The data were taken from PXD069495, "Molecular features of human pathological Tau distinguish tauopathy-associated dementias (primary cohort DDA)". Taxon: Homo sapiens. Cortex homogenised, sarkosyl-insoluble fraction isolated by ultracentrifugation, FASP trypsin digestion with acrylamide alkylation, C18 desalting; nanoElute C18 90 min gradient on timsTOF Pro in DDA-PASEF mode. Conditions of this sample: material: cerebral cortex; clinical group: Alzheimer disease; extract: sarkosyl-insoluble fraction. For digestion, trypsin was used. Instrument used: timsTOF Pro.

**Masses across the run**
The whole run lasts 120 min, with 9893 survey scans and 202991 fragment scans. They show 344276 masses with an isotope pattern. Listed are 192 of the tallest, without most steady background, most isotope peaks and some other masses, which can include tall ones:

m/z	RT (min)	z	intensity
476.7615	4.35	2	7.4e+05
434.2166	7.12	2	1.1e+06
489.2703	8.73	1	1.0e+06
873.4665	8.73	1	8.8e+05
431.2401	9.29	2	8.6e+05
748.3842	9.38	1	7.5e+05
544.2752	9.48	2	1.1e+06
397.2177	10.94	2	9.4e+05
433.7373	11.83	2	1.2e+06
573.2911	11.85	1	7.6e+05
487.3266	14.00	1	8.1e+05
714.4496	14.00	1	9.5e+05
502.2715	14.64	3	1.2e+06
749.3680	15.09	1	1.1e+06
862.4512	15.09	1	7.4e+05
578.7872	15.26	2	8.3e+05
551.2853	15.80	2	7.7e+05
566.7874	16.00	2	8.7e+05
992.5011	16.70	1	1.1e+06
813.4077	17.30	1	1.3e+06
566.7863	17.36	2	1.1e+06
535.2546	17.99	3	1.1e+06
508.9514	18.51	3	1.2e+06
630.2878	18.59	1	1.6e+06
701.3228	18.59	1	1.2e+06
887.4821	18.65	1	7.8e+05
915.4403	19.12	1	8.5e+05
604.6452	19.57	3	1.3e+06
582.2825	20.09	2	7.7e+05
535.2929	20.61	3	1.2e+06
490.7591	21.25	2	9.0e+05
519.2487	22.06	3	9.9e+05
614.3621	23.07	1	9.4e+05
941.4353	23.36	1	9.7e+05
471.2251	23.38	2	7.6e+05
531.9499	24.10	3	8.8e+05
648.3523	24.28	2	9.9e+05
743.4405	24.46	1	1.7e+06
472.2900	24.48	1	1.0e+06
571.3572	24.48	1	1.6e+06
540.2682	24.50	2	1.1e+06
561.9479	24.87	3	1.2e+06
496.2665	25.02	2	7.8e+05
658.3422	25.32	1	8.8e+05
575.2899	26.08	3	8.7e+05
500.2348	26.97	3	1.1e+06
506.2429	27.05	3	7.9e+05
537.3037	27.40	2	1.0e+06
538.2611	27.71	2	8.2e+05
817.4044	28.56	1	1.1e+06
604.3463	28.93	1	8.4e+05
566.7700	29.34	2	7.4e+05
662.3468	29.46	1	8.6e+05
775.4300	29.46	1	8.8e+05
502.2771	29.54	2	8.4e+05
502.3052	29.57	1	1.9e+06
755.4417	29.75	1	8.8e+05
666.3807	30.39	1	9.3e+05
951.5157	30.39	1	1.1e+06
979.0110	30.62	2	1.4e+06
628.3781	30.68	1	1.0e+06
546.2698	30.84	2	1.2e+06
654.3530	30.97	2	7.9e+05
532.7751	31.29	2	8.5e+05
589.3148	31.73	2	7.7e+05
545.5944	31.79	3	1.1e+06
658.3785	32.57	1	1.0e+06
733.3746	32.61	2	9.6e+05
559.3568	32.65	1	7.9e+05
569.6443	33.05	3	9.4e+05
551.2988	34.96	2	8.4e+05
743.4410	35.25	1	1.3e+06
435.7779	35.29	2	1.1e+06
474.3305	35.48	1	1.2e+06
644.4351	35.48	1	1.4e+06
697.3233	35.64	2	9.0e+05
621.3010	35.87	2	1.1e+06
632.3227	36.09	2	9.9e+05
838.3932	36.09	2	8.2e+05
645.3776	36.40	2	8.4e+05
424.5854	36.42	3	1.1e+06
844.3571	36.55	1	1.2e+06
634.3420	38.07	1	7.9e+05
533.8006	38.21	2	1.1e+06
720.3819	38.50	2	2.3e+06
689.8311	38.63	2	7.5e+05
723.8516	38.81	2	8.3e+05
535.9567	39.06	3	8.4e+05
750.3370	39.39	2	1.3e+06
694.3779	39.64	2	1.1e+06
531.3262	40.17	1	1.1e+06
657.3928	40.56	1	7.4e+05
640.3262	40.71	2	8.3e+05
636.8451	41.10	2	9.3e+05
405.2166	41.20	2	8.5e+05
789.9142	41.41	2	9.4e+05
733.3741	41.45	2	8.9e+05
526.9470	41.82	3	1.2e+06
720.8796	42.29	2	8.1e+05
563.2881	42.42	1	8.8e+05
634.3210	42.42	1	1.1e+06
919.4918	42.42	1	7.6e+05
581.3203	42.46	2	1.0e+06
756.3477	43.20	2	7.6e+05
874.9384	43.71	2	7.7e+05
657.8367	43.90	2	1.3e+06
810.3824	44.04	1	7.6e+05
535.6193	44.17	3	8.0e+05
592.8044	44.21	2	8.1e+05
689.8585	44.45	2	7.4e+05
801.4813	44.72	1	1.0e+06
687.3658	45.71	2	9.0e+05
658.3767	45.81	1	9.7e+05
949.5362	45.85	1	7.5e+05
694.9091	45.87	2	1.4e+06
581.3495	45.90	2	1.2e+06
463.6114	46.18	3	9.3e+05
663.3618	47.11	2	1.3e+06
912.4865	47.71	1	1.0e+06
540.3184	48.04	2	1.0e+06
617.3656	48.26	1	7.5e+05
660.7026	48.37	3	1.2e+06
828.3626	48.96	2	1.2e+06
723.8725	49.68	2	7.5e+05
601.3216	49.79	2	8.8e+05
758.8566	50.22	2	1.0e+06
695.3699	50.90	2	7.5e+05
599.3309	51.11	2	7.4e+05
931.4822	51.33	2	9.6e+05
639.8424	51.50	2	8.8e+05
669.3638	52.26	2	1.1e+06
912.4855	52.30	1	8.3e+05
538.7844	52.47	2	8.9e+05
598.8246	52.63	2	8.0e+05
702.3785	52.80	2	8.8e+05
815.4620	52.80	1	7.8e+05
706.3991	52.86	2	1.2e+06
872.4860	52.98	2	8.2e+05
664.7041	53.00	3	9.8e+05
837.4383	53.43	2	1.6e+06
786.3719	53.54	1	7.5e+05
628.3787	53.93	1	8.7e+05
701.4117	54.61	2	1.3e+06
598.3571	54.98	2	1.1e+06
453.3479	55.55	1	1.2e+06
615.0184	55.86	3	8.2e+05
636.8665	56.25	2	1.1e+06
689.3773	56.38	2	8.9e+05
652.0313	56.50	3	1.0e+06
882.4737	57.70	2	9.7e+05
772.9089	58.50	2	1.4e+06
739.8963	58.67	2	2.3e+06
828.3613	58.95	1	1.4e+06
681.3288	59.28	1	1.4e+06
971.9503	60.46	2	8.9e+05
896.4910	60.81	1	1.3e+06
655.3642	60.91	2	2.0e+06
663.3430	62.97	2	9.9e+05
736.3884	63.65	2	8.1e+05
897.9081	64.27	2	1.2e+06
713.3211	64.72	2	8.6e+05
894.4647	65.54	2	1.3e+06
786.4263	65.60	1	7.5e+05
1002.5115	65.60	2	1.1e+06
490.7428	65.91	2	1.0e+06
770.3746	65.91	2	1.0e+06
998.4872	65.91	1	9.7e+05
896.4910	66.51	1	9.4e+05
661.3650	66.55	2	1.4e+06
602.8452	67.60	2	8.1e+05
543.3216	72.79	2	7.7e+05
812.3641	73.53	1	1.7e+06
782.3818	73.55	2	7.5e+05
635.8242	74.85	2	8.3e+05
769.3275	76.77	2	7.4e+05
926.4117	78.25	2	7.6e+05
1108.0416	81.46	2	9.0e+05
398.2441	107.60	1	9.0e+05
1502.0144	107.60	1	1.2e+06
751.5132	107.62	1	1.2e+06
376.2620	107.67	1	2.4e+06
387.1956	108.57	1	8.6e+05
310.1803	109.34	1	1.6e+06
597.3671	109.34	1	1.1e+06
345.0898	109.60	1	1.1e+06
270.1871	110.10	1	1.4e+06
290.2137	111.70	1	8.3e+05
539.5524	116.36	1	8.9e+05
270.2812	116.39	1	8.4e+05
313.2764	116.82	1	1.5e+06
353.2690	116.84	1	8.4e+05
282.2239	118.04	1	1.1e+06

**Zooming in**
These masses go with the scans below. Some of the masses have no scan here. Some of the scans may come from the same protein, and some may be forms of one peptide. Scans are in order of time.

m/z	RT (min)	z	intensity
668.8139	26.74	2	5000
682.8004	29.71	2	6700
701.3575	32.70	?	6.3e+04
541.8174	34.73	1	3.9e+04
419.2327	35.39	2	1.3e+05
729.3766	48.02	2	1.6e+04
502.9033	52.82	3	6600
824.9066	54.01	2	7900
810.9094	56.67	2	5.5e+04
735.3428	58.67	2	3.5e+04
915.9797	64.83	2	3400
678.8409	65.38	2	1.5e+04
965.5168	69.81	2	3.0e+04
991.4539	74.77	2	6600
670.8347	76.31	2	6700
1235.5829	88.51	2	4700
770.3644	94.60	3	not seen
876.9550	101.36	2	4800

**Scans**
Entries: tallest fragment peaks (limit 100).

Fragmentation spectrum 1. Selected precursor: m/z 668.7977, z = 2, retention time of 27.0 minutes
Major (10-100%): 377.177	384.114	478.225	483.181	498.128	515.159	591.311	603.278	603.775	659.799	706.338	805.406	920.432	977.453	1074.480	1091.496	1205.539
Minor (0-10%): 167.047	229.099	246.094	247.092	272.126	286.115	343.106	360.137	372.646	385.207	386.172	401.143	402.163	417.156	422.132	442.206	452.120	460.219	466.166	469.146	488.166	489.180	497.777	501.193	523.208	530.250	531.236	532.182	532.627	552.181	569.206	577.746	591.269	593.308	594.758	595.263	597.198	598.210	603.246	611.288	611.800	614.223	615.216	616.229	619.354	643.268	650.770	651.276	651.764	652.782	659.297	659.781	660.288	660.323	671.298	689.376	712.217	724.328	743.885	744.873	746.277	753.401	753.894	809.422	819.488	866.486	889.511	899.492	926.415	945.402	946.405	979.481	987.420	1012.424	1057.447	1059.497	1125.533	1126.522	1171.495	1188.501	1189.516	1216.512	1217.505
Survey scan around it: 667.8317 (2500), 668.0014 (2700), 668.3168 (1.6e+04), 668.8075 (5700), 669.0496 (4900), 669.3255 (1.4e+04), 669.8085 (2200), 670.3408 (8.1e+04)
Identified fragments:
b2+: 246.09
int. GDV: 272.13
int. NNG: 286.12
b3-NH3+: 343.11
b3+: 360.14
y3+: 377.18
int. NNGD: 401.14
b4+: 417.16
y4-H2O+: 460.22
y4+: 478.23
b5-NH3+: 515.16
b5+: 532.18
y5+: 591.31
y11-NH3++: 594.76
y11-NH3++ M+1: 595.26
y11++: 603.28
y11++ M+1: 603.78
b6-NH3+: 614.22
y6+: 706.34
b7+: 746.28
y7+: 805.41
y8+: 920.43
y9+: 977.45
y10+: 1091.50
y11+: 1205.54
Shortlist:
* MNNGDVDLTSDR - confident
From: Contactin-1 (CNTN1, Q12860)

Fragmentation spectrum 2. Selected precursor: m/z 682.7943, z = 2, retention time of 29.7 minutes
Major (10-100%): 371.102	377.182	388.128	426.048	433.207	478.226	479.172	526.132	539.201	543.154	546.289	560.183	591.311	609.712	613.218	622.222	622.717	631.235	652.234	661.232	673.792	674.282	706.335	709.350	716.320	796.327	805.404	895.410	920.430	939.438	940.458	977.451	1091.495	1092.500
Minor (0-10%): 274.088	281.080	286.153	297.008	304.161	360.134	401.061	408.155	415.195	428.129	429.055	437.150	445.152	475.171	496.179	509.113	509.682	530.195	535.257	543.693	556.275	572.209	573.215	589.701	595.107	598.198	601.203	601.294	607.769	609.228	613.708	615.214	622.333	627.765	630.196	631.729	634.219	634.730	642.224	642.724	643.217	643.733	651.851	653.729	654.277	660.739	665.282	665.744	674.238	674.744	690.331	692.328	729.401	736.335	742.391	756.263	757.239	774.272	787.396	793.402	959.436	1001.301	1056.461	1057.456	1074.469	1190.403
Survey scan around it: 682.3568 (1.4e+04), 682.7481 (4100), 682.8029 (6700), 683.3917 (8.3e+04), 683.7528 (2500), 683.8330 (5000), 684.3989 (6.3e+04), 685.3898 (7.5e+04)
Compared with scan 1, the neutral mass is about 27.99 Da heavier. The peaks in common include scan 1's y3+, y4+, y5+, y6+, y7+, y8+, y9+ and y10+. Shifted by that mass: that scan's b2+ to 274.09, b3+ to 388.13, b4+ to 445.15, b5+ to 560.18, b7+ to 774.27.
Identified fragments:
b2+: 274.09
a3+: 360.13
b3-NH3+: 371.10
y3+: 377.18
b3+: 388.13
b4+: 445.15
y4+: 478.23
b5-NH3+: 543.15
b5+: 560.18
y5+: 591.31
b6-NH3+: 642.22
parent-H2O++: 673.79
parent-NH3++: 674.28
y6+: 706.34
b7-H2O+: 756.26
b7-NH3+: 757.24
b7+: 774.27
y7-H2O+: 787.40
y7+: 805.40
y8+: 920.43
y9-H2O+: 959.44
y9+: 977.45
y10-NH3+: 1074.47
y10+: 1091.50
y10+ M+1: 1092.50
Shortlist:
* [Formyl]-MNNGDVDLTSDR - leaning
From: Contactin-1 (CNTN1, Q12860), if the peptide is right

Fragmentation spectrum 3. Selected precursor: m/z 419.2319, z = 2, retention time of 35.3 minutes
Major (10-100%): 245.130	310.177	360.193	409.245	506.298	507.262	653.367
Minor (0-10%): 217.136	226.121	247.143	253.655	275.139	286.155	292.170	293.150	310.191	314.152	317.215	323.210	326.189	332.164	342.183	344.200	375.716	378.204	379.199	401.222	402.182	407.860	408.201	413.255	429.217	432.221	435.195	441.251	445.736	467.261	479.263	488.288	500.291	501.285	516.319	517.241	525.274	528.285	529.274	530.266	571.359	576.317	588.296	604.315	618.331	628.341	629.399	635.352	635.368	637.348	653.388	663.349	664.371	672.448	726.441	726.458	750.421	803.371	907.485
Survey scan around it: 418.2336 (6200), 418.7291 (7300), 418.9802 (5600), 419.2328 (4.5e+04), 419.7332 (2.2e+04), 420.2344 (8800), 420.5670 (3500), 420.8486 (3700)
Identified fragments:
int. PF-CO: 217.14
int. PF: 245.13
y4++: 253.66
y2-NH3+: 293.15
y2+: 310.18
b3-H2O+: 314.15
b3+: 332.16
int. PFP: 342.18
int. FPV: 344.20
int. PVY: 360.19
y6++: 375.72
a4+: 401.22
y3+: 409.25
b4+: 429.22
int. PFPV: 441.25
y4-H2O+: 488.29
a5+: 500.29
y4+: 506.30
int. FPVY: 507.26
b5+: 528.29
int. PFPVY: 604.32
y5+: 653.37
y6+: 750.42
Shortlist:
* SPFPVYK - confident
From: Contactin-1 (CNTN1, Q12860)

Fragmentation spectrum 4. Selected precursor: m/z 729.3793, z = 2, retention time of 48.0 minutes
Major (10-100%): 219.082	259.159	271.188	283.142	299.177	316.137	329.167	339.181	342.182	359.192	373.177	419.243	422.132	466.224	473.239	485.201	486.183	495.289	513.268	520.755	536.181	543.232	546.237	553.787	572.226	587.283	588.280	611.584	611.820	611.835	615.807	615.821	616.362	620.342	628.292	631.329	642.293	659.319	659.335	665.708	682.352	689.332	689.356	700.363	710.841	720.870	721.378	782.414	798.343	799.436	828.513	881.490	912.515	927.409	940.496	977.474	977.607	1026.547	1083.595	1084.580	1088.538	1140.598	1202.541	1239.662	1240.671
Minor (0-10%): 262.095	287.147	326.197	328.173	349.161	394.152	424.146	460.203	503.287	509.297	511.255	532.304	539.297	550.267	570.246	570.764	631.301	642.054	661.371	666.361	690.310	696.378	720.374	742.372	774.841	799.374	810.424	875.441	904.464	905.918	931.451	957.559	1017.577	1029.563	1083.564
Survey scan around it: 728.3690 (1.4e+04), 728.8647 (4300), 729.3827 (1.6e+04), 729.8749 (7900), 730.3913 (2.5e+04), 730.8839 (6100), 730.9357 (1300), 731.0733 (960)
Identified fragments:
b2+: 219.08
y3+: 359.19
y4+: 473.24
b6+: 546.24
y5-NH3+: 570.25
y5+: 587.28
y12-NH3++: 611.82
y12++: 620.34
a7+: 631.33
b7-NH3+: 642.29
b7+: 659.32
y6-H2O+: 682.35
y6+: 700.36
parent-H2O++: 720.37
parent-NH3++: 720.87
y7-NH3+: 782.41
y7+: 799.44
y8+: 912.52
y9+: 1026.55
y10+: 1083.60
y11+: 1140.60
y12+: 1239.66
y12+ M+1: 1240.67
Shortlist:
* SMVGGNLVINNPDK - confident
From: Contactin-1 (CNTN1, Q12860)

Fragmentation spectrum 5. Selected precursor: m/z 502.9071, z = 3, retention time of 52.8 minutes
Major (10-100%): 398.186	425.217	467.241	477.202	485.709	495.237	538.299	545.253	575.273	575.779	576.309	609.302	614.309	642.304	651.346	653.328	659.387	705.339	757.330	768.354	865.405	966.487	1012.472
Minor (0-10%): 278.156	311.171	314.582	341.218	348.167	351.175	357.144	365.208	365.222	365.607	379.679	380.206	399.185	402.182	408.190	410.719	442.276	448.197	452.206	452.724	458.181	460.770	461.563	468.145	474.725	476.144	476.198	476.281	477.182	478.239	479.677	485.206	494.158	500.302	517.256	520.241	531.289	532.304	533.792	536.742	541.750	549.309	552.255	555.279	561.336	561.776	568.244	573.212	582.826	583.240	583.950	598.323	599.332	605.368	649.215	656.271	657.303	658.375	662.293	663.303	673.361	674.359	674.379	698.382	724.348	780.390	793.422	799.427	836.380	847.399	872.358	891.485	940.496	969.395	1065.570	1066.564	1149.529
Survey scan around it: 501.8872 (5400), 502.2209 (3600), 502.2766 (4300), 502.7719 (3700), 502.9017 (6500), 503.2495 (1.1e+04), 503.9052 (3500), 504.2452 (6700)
Identified fragments:
y3-NH3+: 408.19
y3+: 425.22
int. YHF: 448.20
a4+: 467.24
b8-H2O++: 476.20
b8++: 485.21
b4+: 495.24
y4+: 538.30
b9++: 541.75
int. PYHF: 545.25
y9++: 575.27
y9++ M+1: 575.78
a5+: 614.31
b5+: 642.30
y5+: 653.33
y11++: 705.34
int. PYHFPD: 757.33
y6+: 768.35
b7-H2O+: 836.38
y7-H2O+: 847.40
y7+: 865.41
b8+: 969.40
y8+: 1012.47
y9+: 1149.53
Shortlist:
* PPYHFPDDLSYR - confident
From: Contactin-1 (CNTN1, Q12860)

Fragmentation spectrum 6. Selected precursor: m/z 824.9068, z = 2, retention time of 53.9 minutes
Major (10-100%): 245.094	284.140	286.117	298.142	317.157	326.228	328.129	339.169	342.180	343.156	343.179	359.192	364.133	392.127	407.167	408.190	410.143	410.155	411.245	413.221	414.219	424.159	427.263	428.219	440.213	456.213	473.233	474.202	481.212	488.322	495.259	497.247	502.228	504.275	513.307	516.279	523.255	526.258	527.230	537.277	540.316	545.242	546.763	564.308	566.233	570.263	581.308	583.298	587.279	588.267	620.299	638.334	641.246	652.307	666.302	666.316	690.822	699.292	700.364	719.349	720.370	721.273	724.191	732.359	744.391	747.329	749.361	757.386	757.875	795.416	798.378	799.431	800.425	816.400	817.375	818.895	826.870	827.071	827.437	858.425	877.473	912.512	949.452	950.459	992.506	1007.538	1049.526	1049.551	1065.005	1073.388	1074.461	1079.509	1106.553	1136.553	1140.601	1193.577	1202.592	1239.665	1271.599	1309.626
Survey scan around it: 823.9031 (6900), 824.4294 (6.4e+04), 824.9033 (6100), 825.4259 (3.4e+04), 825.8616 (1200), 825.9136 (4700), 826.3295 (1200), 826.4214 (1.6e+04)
Against scan 4, the neutral mass is about 191.06 Da heavier. Shared peaks include that scan's y3+, y4+, y5+, y6+, y7+, y8+, y11+ and y12+. Shifted by that mass: that scan's b2+ to 410.14 (b3+ here).
Identified fragments:
int. INN: 342.18
y3+: 359.19
b3-H2O+: 392.13
b3+: 410.14
y4-NH3+: 456.21
y4+: 473.23
b5+: 566.23
y5-NH3+: 570.26
y5+: 587.28
y6+: 700.36
y14-H2O++: 720.37
y7+: 799.43
parent-NH3++: 816.40
y8+: 912.51
b9+: 949.45
y11+: 1140.60
y12+: 1239.67
Shortlist:
* [Formyl]-YSMVGGNLVINNPDK - fairly confident
From: Contactin-1 (CNTN1, Q12860)

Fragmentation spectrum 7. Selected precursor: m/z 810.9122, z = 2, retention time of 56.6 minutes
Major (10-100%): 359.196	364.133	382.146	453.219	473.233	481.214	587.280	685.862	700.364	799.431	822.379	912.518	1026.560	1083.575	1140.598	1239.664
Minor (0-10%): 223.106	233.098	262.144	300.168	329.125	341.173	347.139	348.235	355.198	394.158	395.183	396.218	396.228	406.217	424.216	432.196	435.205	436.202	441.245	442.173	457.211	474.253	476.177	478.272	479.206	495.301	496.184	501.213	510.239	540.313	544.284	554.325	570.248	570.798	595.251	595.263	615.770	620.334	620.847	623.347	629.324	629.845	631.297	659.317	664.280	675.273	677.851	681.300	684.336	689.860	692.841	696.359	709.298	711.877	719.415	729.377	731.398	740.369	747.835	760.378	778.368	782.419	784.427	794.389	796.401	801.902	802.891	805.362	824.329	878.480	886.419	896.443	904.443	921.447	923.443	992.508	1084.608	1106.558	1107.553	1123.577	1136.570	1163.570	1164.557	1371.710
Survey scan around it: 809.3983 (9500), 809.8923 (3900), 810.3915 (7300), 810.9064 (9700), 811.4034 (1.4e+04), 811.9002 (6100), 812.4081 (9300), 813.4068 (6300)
Relative to scan 6, the neutral mass is about 27.99 Da lighter. Shared peaks include that scan's y3+, y4+, y5+, y6+, y7+, y8+, y11+ and y12+. Shifted by that mass: scan 6's b3+ to 382.15, b9+ to 921.45.
Identified fragments:
a2+: 223.11
y2+: 262.14
y3+: 359.20
b3-H2O+: 364.13
b3+: 382.15
int. VINN: 441.25
a4+: 453.22
y4+: 473.23
b4+: 481.21
y5-NH3+: 570.25
y11++: 570.80
y5+: 587.28
b6+: 595.25
y12++: 620.33
a7+: 681.30
y13++: 685.86
y6+: 700.36
b7+: 709.30
y14++: 729.38
y7-NH3+: 782.42
a8+: 794.39
y7+: 799.43
parent-H2O++: 801.90
b8-NH3+: 805.36
b8+: 822.38
y8+: 912.52
b9+: 921.45
y9+: 1026.56
y10+: 1083.58
y11-NH3+: 1123.58
y11+: 1140.60
y12+: 1239.66
Shortlist:
* YSMVGGNLVINNPDK - confident
From: Contactin-1 (CNTN1, Q12860)

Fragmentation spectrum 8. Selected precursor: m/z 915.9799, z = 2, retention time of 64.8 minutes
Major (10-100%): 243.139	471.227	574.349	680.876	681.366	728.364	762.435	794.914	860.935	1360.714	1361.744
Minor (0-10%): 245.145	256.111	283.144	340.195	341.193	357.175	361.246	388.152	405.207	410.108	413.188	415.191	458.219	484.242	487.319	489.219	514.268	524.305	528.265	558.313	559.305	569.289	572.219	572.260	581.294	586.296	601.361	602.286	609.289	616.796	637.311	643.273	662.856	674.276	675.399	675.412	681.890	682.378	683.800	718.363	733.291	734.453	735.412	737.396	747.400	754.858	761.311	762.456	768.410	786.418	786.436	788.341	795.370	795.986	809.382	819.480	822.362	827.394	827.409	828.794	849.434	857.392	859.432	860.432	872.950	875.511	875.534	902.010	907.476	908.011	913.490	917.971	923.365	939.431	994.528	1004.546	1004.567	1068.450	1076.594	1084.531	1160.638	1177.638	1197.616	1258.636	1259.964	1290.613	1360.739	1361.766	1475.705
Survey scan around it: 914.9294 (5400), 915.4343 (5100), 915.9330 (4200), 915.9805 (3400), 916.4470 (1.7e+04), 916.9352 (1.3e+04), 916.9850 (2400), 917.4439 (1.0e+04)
Identified fragments:
b2+: 243.14
int. PSTA: 357.18
b4+: 471.23
y5+: 487.32
y6+: 574.35
b6-H2O+: 637.31
y7+: 675.40
y14++: 680.88
y15-H2O++: 737.40
y8+: 762.44
y16-NH3++: 786.42
y16++: 794.91
b8-H2O+: 809.38
b8+: 827.39
y17++: 859.43
y9+: 875.51
parent-NH3++: 907.48
y10+: 1004.57
y14+: 1360.74
Shortlist:
* LEPMPSTAEISTSGAVLK - confident
From: Contactin-1 (CNTN1, Q12860)

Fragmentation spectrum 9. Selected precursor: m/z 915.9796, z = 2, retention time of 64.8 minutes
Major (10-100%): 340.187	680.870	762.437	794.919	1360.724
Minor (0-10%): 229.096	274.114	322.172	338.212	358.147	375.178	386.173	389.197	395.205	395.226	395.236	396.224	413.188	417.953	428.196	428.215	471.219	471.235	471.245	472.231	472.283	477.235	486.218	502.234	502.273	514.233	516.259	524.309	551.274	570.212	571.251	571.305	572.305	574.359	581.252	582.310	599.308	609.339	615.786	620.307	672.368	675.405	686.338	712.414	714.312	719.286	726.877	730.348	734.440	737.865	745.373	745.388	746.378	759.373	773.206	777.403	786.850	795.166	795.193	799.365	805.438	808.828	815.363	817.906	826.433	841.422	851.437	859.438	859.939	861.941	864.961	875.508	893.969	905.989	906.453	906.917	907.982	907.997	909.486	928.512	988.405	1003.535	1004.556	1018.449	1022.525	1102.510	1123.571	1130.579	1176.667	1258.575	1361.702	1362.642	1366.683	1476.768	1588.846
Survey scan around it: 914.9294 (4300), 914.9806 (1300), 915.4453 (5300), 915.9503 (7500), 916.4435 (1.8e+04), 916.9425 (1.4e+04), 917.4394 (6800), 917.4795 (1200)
The same precursor as scan 8 and at about the same time. Shared peaks include that scan's y7+, y8+, y9+, y10+, y14+, y14++, y16++ and y17++.
Identified fragments:
b3-H2O+: 322.17
b3+: 340.19
int. PMPS: 413.19
b4+: 471.24
int. PSTAE: 486.22
int. PMPST: 514.23
y6+: 574.36
int. PSTAEI: 599.31
y14-NH3++: 672.37
y7+: 675.41
y14++: 680.87
y15-NH3++: 737.87
y15++: 746.38
y8+: 762.44
y16++: 794.92
y17++: 859.44
y17++ M+1: 859.94
y9+: 875.51
y10+: 1004.56
y12+: 1176.67
y14+: 1360.72
y16+: 1588.85
Shortlist:
* LEPMPSTAEISTSGAVLK - confident
From: Contactin-1 (CNTN1, Q12860)

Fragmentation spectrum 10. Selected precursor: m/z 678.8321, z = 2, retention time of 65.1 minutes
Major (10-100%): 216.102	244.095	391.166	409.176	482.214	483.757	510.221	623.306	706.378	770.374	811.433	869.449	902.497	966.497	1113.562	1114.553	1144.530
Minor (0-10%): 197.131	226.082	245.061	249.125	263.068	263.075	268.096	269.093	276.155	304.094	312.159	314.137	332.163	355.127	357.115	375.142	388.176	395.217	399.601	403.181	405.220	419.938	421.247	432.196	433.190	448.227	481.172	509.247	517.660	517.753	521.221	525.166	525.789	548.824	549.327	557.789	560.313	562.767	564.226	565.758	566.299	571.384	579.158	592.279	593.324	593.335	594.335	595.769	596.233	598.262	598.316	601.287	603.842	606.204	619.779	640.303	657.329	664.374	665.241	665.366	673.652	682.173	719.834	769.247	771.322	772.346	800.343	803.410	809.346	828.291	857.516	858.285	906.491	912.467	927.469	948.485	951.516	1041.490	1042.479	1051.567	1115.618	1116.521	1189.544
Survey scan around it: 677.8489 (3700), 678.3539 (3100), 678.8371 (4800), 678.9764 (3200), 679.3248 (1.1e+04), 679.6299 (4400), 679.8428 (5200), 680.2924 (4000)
Identified fragments:
a2+: 216.10
b2-H2O+: 226.08
b2+: 244.10
y5++: 312.16
b3+: 391.17
y3+: 409.18
y8++: 483.76
int. FITM[Oxidation]: 509.25
y4+: 510.22
y5+: 623.31
y6-CH4SO+: 706.38
y6+: 770.37
y7+: 869.45
y8-CH4SO+: 902.50
b8+: 948.49
y8+: 966.50
y9+: 1113.56
Shortlist:
* NEFPVFITM[Oxidation]DK - confident
From: Contactin-1 (CNTN1, Q12860)

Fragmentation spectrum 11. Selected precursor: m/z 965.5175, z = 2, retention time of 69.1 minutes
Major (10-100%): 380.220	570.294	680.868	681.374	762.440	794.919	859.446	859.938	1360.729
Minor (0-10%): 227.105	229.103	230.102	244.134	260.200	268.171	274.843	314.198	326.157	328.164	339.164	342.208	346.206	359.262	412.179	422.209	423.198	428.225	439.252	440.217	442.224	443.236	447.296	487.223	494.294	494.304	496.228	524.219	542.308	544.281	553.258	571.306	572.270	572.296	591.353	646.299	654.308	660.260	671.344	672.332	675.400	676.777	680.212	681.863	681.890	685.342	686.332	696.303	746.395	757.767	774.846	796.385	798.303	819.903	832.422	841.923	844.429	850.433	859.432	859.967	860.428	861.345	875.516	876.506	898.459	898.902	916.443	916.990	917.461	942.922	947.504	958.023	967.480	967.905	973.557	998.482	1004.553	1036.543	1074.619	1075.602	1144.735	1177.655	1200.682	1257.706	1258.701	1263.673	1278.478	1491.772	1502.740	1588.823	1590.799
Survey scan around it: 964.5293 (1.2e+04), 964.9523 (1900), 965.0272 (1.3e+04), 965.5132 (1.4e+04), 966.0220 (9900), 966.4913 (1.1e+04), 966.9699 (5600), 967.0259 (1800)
Compared with scan 8, the neutral mass is about 99.08 Da heavier. The peaks in common include that scan's y7+, y8+, y9+, y10+, y14+, y14++, y16++ and y17++. Shifted by that mass: scan 8's b2+ to 342.21 (b3+ here), b4+ to 570.29 (b5+ here).
Identified fragments:
y2+: 260.20
b3+: 342.21
y3+: 359.26
b4+: 439.25
b5+: 570.29
y7+: 675.40
y14++: 680.87
y15++: 746.40
y8+: 762.44
y16++: 794.92
y17-H2O++: 850.43
y17++: 859.43
y9+: 875.52
y10+: 1004.55
y11+: 1075.60
y13+: 1263.67
y14+: 1360.73
y15+: 1491.77
y16+: 1588.82
Shortlist:
* VLEPMPSTAEISTSGAVLK - confident
From: Contactin-1 (CNTN1, Q12860)

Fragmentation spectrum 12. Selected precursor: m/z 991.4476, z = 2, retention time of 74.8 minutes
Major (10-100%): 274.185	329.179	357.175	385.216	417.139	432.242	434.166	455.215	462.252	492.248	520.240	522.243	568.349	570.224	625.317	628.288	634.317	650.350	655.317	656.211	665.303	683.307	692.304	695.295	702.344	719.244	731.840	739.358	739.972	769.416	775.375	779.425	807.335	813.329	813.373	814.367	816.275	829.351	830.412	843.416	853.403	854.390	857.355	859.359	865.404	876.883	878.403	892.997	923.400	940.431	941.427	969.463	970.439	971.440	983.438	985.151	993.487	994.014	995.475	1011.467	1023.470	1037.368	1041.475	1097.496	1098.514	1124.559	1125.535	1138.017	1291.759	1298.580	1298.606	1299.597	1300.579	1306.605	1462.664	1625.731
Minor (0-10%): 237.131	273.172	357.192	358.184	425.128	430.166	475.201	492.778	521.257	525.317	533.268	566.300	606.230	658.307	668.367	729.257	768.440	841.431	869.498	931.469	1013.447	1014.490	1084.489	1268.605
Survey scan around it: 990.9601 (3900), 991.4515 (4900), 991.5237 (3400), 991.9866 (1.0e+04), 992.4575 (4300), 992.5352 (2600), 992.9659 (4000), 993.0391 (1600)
Identified fragments:
y2+: 274.19
b4+: 357.18
y4+: 462.25
a5+: 492.25
b5+: 520.24
int. YC[Propionamide]LA: 522.24
y5+: 625.32
a6+: 655.32
b6-H2O+: 665.30
b6+: 683.31
y12++: 731.84
y6+: 739.36
y13++: 813.37
y7+: 854.39
b7+: 857.36
y8-H2O+: 923.40
y8+: 941.43
b8+: 970.44
b9-H2O+: 1023.47
b9+: 1041.48
y10+: 1125.54
y11+: 1299.60
y12+: 1462.66
y13+: 1625.73
Shortlist:
* DAGIYYC[Propionamide]LASN[Deamidated]NYGMVR - tentative
* DAGIYYC[Propionamide]LASNNYGMVR via the M+1 peak - doubtful
* DAGIYYC[Propionamide]LASNN[Deamidated]YGMVR - doubtful
From: Contactin-1 (CNTN1, Q12860)

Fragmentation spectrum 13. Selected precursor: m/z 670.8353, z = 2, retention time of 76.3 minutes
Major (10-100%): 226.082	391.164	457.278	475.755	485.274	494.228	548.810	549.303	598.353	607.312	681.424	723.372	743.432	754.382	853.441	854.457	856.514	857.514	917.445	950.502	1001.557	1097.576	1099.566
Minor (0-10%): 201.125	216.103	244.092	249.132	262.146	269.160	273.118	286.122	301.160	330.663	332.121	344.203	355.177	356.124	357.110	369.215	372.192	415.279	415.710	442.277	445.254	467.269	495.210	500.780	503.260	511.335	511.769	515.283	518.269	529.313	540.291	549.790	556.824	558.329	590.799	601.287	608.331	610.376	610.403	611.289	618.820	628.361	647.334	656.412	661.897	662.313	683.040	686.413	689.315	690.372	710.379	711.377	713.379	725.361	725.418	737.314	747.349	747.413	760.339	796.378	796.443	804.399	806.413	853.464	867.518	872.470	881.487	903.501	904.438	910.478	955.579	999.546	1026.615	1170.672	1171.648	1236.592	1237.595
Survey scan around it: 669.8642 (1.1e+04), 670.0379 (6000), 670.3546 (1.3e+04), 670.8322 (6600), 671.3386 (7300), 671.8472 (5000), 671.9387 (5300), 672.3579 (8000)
Relative to scan 10, the neutral mass is about 15.99 Da lighter. Shared peaks include that scan's b2+ and b3+. Shifted by that mass, divided by the ion's charge: that scan's y4+ to 494.23, y5+ to 607.31, y6+ to 754.38, y8+ to 950.50, y8++ to 475.76.
Identified fragments:
b2-H2O+: 226.08
b2+: 244.09
b3+: 391.16
int. PVFI: 457.28
y8++: 475.76
y4+: 494.23
int. PVFIT: 558.33
y5+: 607.31
parent-NH3++: 662.31
y6+: 754.38
y8+: 950.50
y9+: 1097.58
Shortlist:
* NEFPVFITMDK - confident
From: Contactin-1 (CNTN1, Q12860)

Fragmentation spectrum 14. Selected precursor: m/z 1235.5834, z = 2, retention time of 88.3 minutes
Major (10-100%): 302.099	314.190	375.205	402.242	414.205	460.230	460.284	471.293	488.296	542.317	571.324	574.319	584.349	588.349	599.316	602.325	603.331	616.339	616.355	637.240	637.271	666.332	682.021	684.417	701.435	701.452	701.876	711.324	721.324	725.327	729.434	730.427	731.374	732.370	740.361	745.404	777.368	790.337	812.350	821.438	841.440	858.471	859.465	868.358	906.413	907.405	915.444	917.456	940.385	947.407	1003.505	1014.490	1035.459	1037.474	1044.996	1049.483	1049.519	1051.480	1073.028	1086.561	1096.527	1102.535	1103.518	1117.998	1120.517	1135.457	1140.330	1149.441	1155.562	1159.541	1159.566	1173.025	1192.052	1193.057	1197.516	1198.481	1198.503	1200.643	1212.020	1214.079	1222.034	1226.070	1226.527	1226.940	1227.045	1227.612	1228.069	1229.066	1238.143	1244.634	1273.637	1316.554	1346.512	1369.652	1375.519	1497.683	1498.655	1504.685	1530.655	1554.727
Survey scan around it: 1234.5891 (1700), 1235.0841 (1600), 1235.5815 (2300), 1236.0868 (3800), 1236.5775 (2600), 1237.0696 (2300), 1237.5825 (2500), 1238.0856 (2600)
Identified fragments: -
Shortlist: unidentified

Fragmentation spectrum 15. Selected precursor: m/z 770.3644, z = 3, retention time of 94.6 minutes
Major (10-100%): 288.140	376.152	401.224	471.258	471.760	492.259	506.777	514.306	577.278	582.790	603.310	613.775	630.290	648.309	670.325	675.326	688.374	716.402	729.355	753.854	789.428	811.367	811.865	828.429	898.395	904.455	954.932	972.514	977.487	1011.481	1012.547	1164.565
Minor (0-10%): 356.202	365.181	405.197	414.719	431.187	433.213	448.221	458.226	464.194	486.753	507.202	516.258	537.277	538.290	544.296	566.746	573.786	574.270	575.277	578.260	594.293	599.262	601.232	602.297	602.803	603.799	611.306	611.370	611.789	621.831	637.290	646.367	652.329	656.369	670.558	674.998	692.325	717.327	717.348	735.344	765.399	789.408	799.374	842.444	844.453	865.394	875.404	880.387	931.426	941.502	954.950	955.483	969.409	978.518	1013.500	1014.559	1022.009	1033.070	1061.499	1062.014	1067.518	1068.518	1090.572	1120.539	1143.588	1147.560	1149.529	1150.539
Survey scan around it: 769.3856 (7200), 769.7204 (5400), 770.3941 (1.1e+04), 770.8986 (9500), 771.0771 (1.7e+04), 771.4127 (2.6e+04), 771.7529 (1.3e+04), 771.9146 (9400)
Against scan 5, the neutral mass is about 802.37 Da heavier. The peaks in common include scan 5's y4+, y7+, y9+ and y9++.
Identified fragments:
b3+: 288.14
b4+: 401.22
y7++: 433.21
b5+: 514.31
y4+: 538.29
y9-NH3++: 566.75
y9++: 575.28
y12++: 753.85
y13++: 811.37
y13++ M+1: 811.87
y7+: 865.39
y14++: 898.40
y15++: 954.93
y16++: 1011.48
y9+: 1149.53
y9+ M+1: 1150.54
Shortlist:
* GMVLLC[Propionamide]DPPYHFPDDLSYR - fairly confident
From: Contactin-1 (CNTN1, Q12860)
Likely co-fragmented peptide: WVDTQVVLAMPYDTPVPGYR [z=3] - y4+ 492.26, b5+ 630.29, y6+ 688.37, b6+ 729.36, y7+ 789.43, b7+ 828.43, y8+ 904.46, b9+ 1012.55, y9+ 1067.52, b10+ 1143.59, y10+ 1164.57

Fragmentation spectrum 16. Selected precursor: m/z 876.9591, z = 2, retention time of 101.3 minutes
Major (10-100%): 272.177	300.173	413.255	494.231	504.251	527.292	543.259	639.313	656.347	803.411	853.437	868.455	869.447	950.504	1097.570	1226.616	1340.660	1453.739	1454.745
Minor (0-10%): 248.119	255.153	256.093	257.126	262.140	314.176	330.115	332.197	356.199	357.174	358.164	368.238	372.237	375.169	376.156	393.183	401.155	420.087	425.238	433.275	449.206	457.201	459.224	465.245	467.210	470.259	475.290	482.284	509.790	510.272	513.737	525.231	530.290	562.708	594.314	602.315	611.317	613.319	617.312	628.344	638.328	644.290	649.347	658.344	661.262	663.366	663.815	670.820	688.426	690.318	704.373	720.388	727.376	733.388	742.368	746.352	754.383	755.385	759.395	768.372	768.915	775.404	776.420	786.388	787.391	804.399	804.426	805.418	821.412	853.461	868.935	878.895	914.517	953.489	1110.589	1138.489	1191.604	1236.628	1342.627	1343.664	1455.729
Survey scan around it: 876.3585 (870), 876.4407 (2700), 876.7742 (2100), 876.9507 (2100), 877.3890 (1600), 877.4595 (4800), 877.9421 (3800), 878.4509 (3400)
Compared with scan 13, this peptide measures about 412.25 Da heavier. The peaks in common include that scan's y4+, y6+, y8+ and y9+. Shifted by that mass: that scan's b2+ to 656.35 (b5+ here), b3+ to 803.41 (b6+ here).
Identified fragments:
y2+: 262.14
a2+: 272.18
b2+: 300.17
y3-H2O+: 375.17
y3-NH3+: 376.16
y3+: 393.18
b3+: 413.26
int. LLNE: 470.26
y4+: 494.23
b4-NH3+: 510.27
b4+: 527.29
a5+: 628.34
b5-H2O+: 638.33
b5-NH3+: 639.31
b5+: 656.35
y12++: 727.38
y6+: 754.38
y13-NH3++: 775.40
b6-NH3+: 786.39
b6+: 803.41
y7+: 853.44
parent-NH3++: 868.46
y8+: 950.50
y9+: 1097.57
y10+: 1226.62
y11+: 1340.66
y12+: 1453.74
y12+ M+1: 1454.75
Shortlist:
* WLLNEFPVFITMDK - confident
From: Contactin-1 (CNTN1, Q12860)

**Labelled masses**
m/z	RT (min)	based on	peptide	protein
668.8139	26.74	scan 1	MNNGDVDLTSDR	CNTN1
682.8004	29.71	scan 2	[Formyl]-MNNGDVDLTSDR (uncertain)	CNTN1, if the peptide is right
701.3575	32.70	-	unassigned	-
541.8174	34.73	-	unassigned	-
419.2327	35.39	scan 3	SPFPVYK	CNTN1
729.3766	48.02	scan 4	SMVGGNLVINNPDK	CNTN1
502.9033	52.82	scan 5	PPYHFPDDLSYR	CNTN1
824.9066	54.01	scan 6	[Formyl]-YSMVGGNLVINNPDK	CNTN1
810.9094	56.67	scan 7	YSMVGGNLVINNPDK	CNTN1
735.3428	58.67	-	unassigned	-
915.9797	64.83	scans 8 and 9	LEPMPSTAEISTSGAVLK	CNTN1
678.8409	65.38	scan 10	NEFPVFITM[Oxidation]DK	CNTN1
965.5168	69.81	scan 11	VLEPMPSTAEISTSGAVLK	CNTN1
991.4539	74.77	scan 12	DAGIYYC[Propionamide]LASN[Deamidated]NYGMVR (modification uncertain)	CNTN1
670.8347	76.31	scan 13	NEFPVFITMDK	CNTN1
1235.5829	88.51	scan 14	unassigned	-
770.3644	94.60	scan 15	GMVLLC[Propionamide]DPPYHFPDDLSYR	CNTN1
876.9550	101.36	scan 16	WLLNEFPVFITMDK	CNTN1

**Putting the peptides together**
- Scans 1, 3, 4, 5, 6, 7, 8, 9, 10, 11, 12, 13, 15 and 16: 11 peptides of Contactin-1 (CNTN1, Q12860). These scans cover residues 70-76, 79-105, 108-124, 153-185 and 278-296 of its 1018 residues. Scan 2 may belong here too.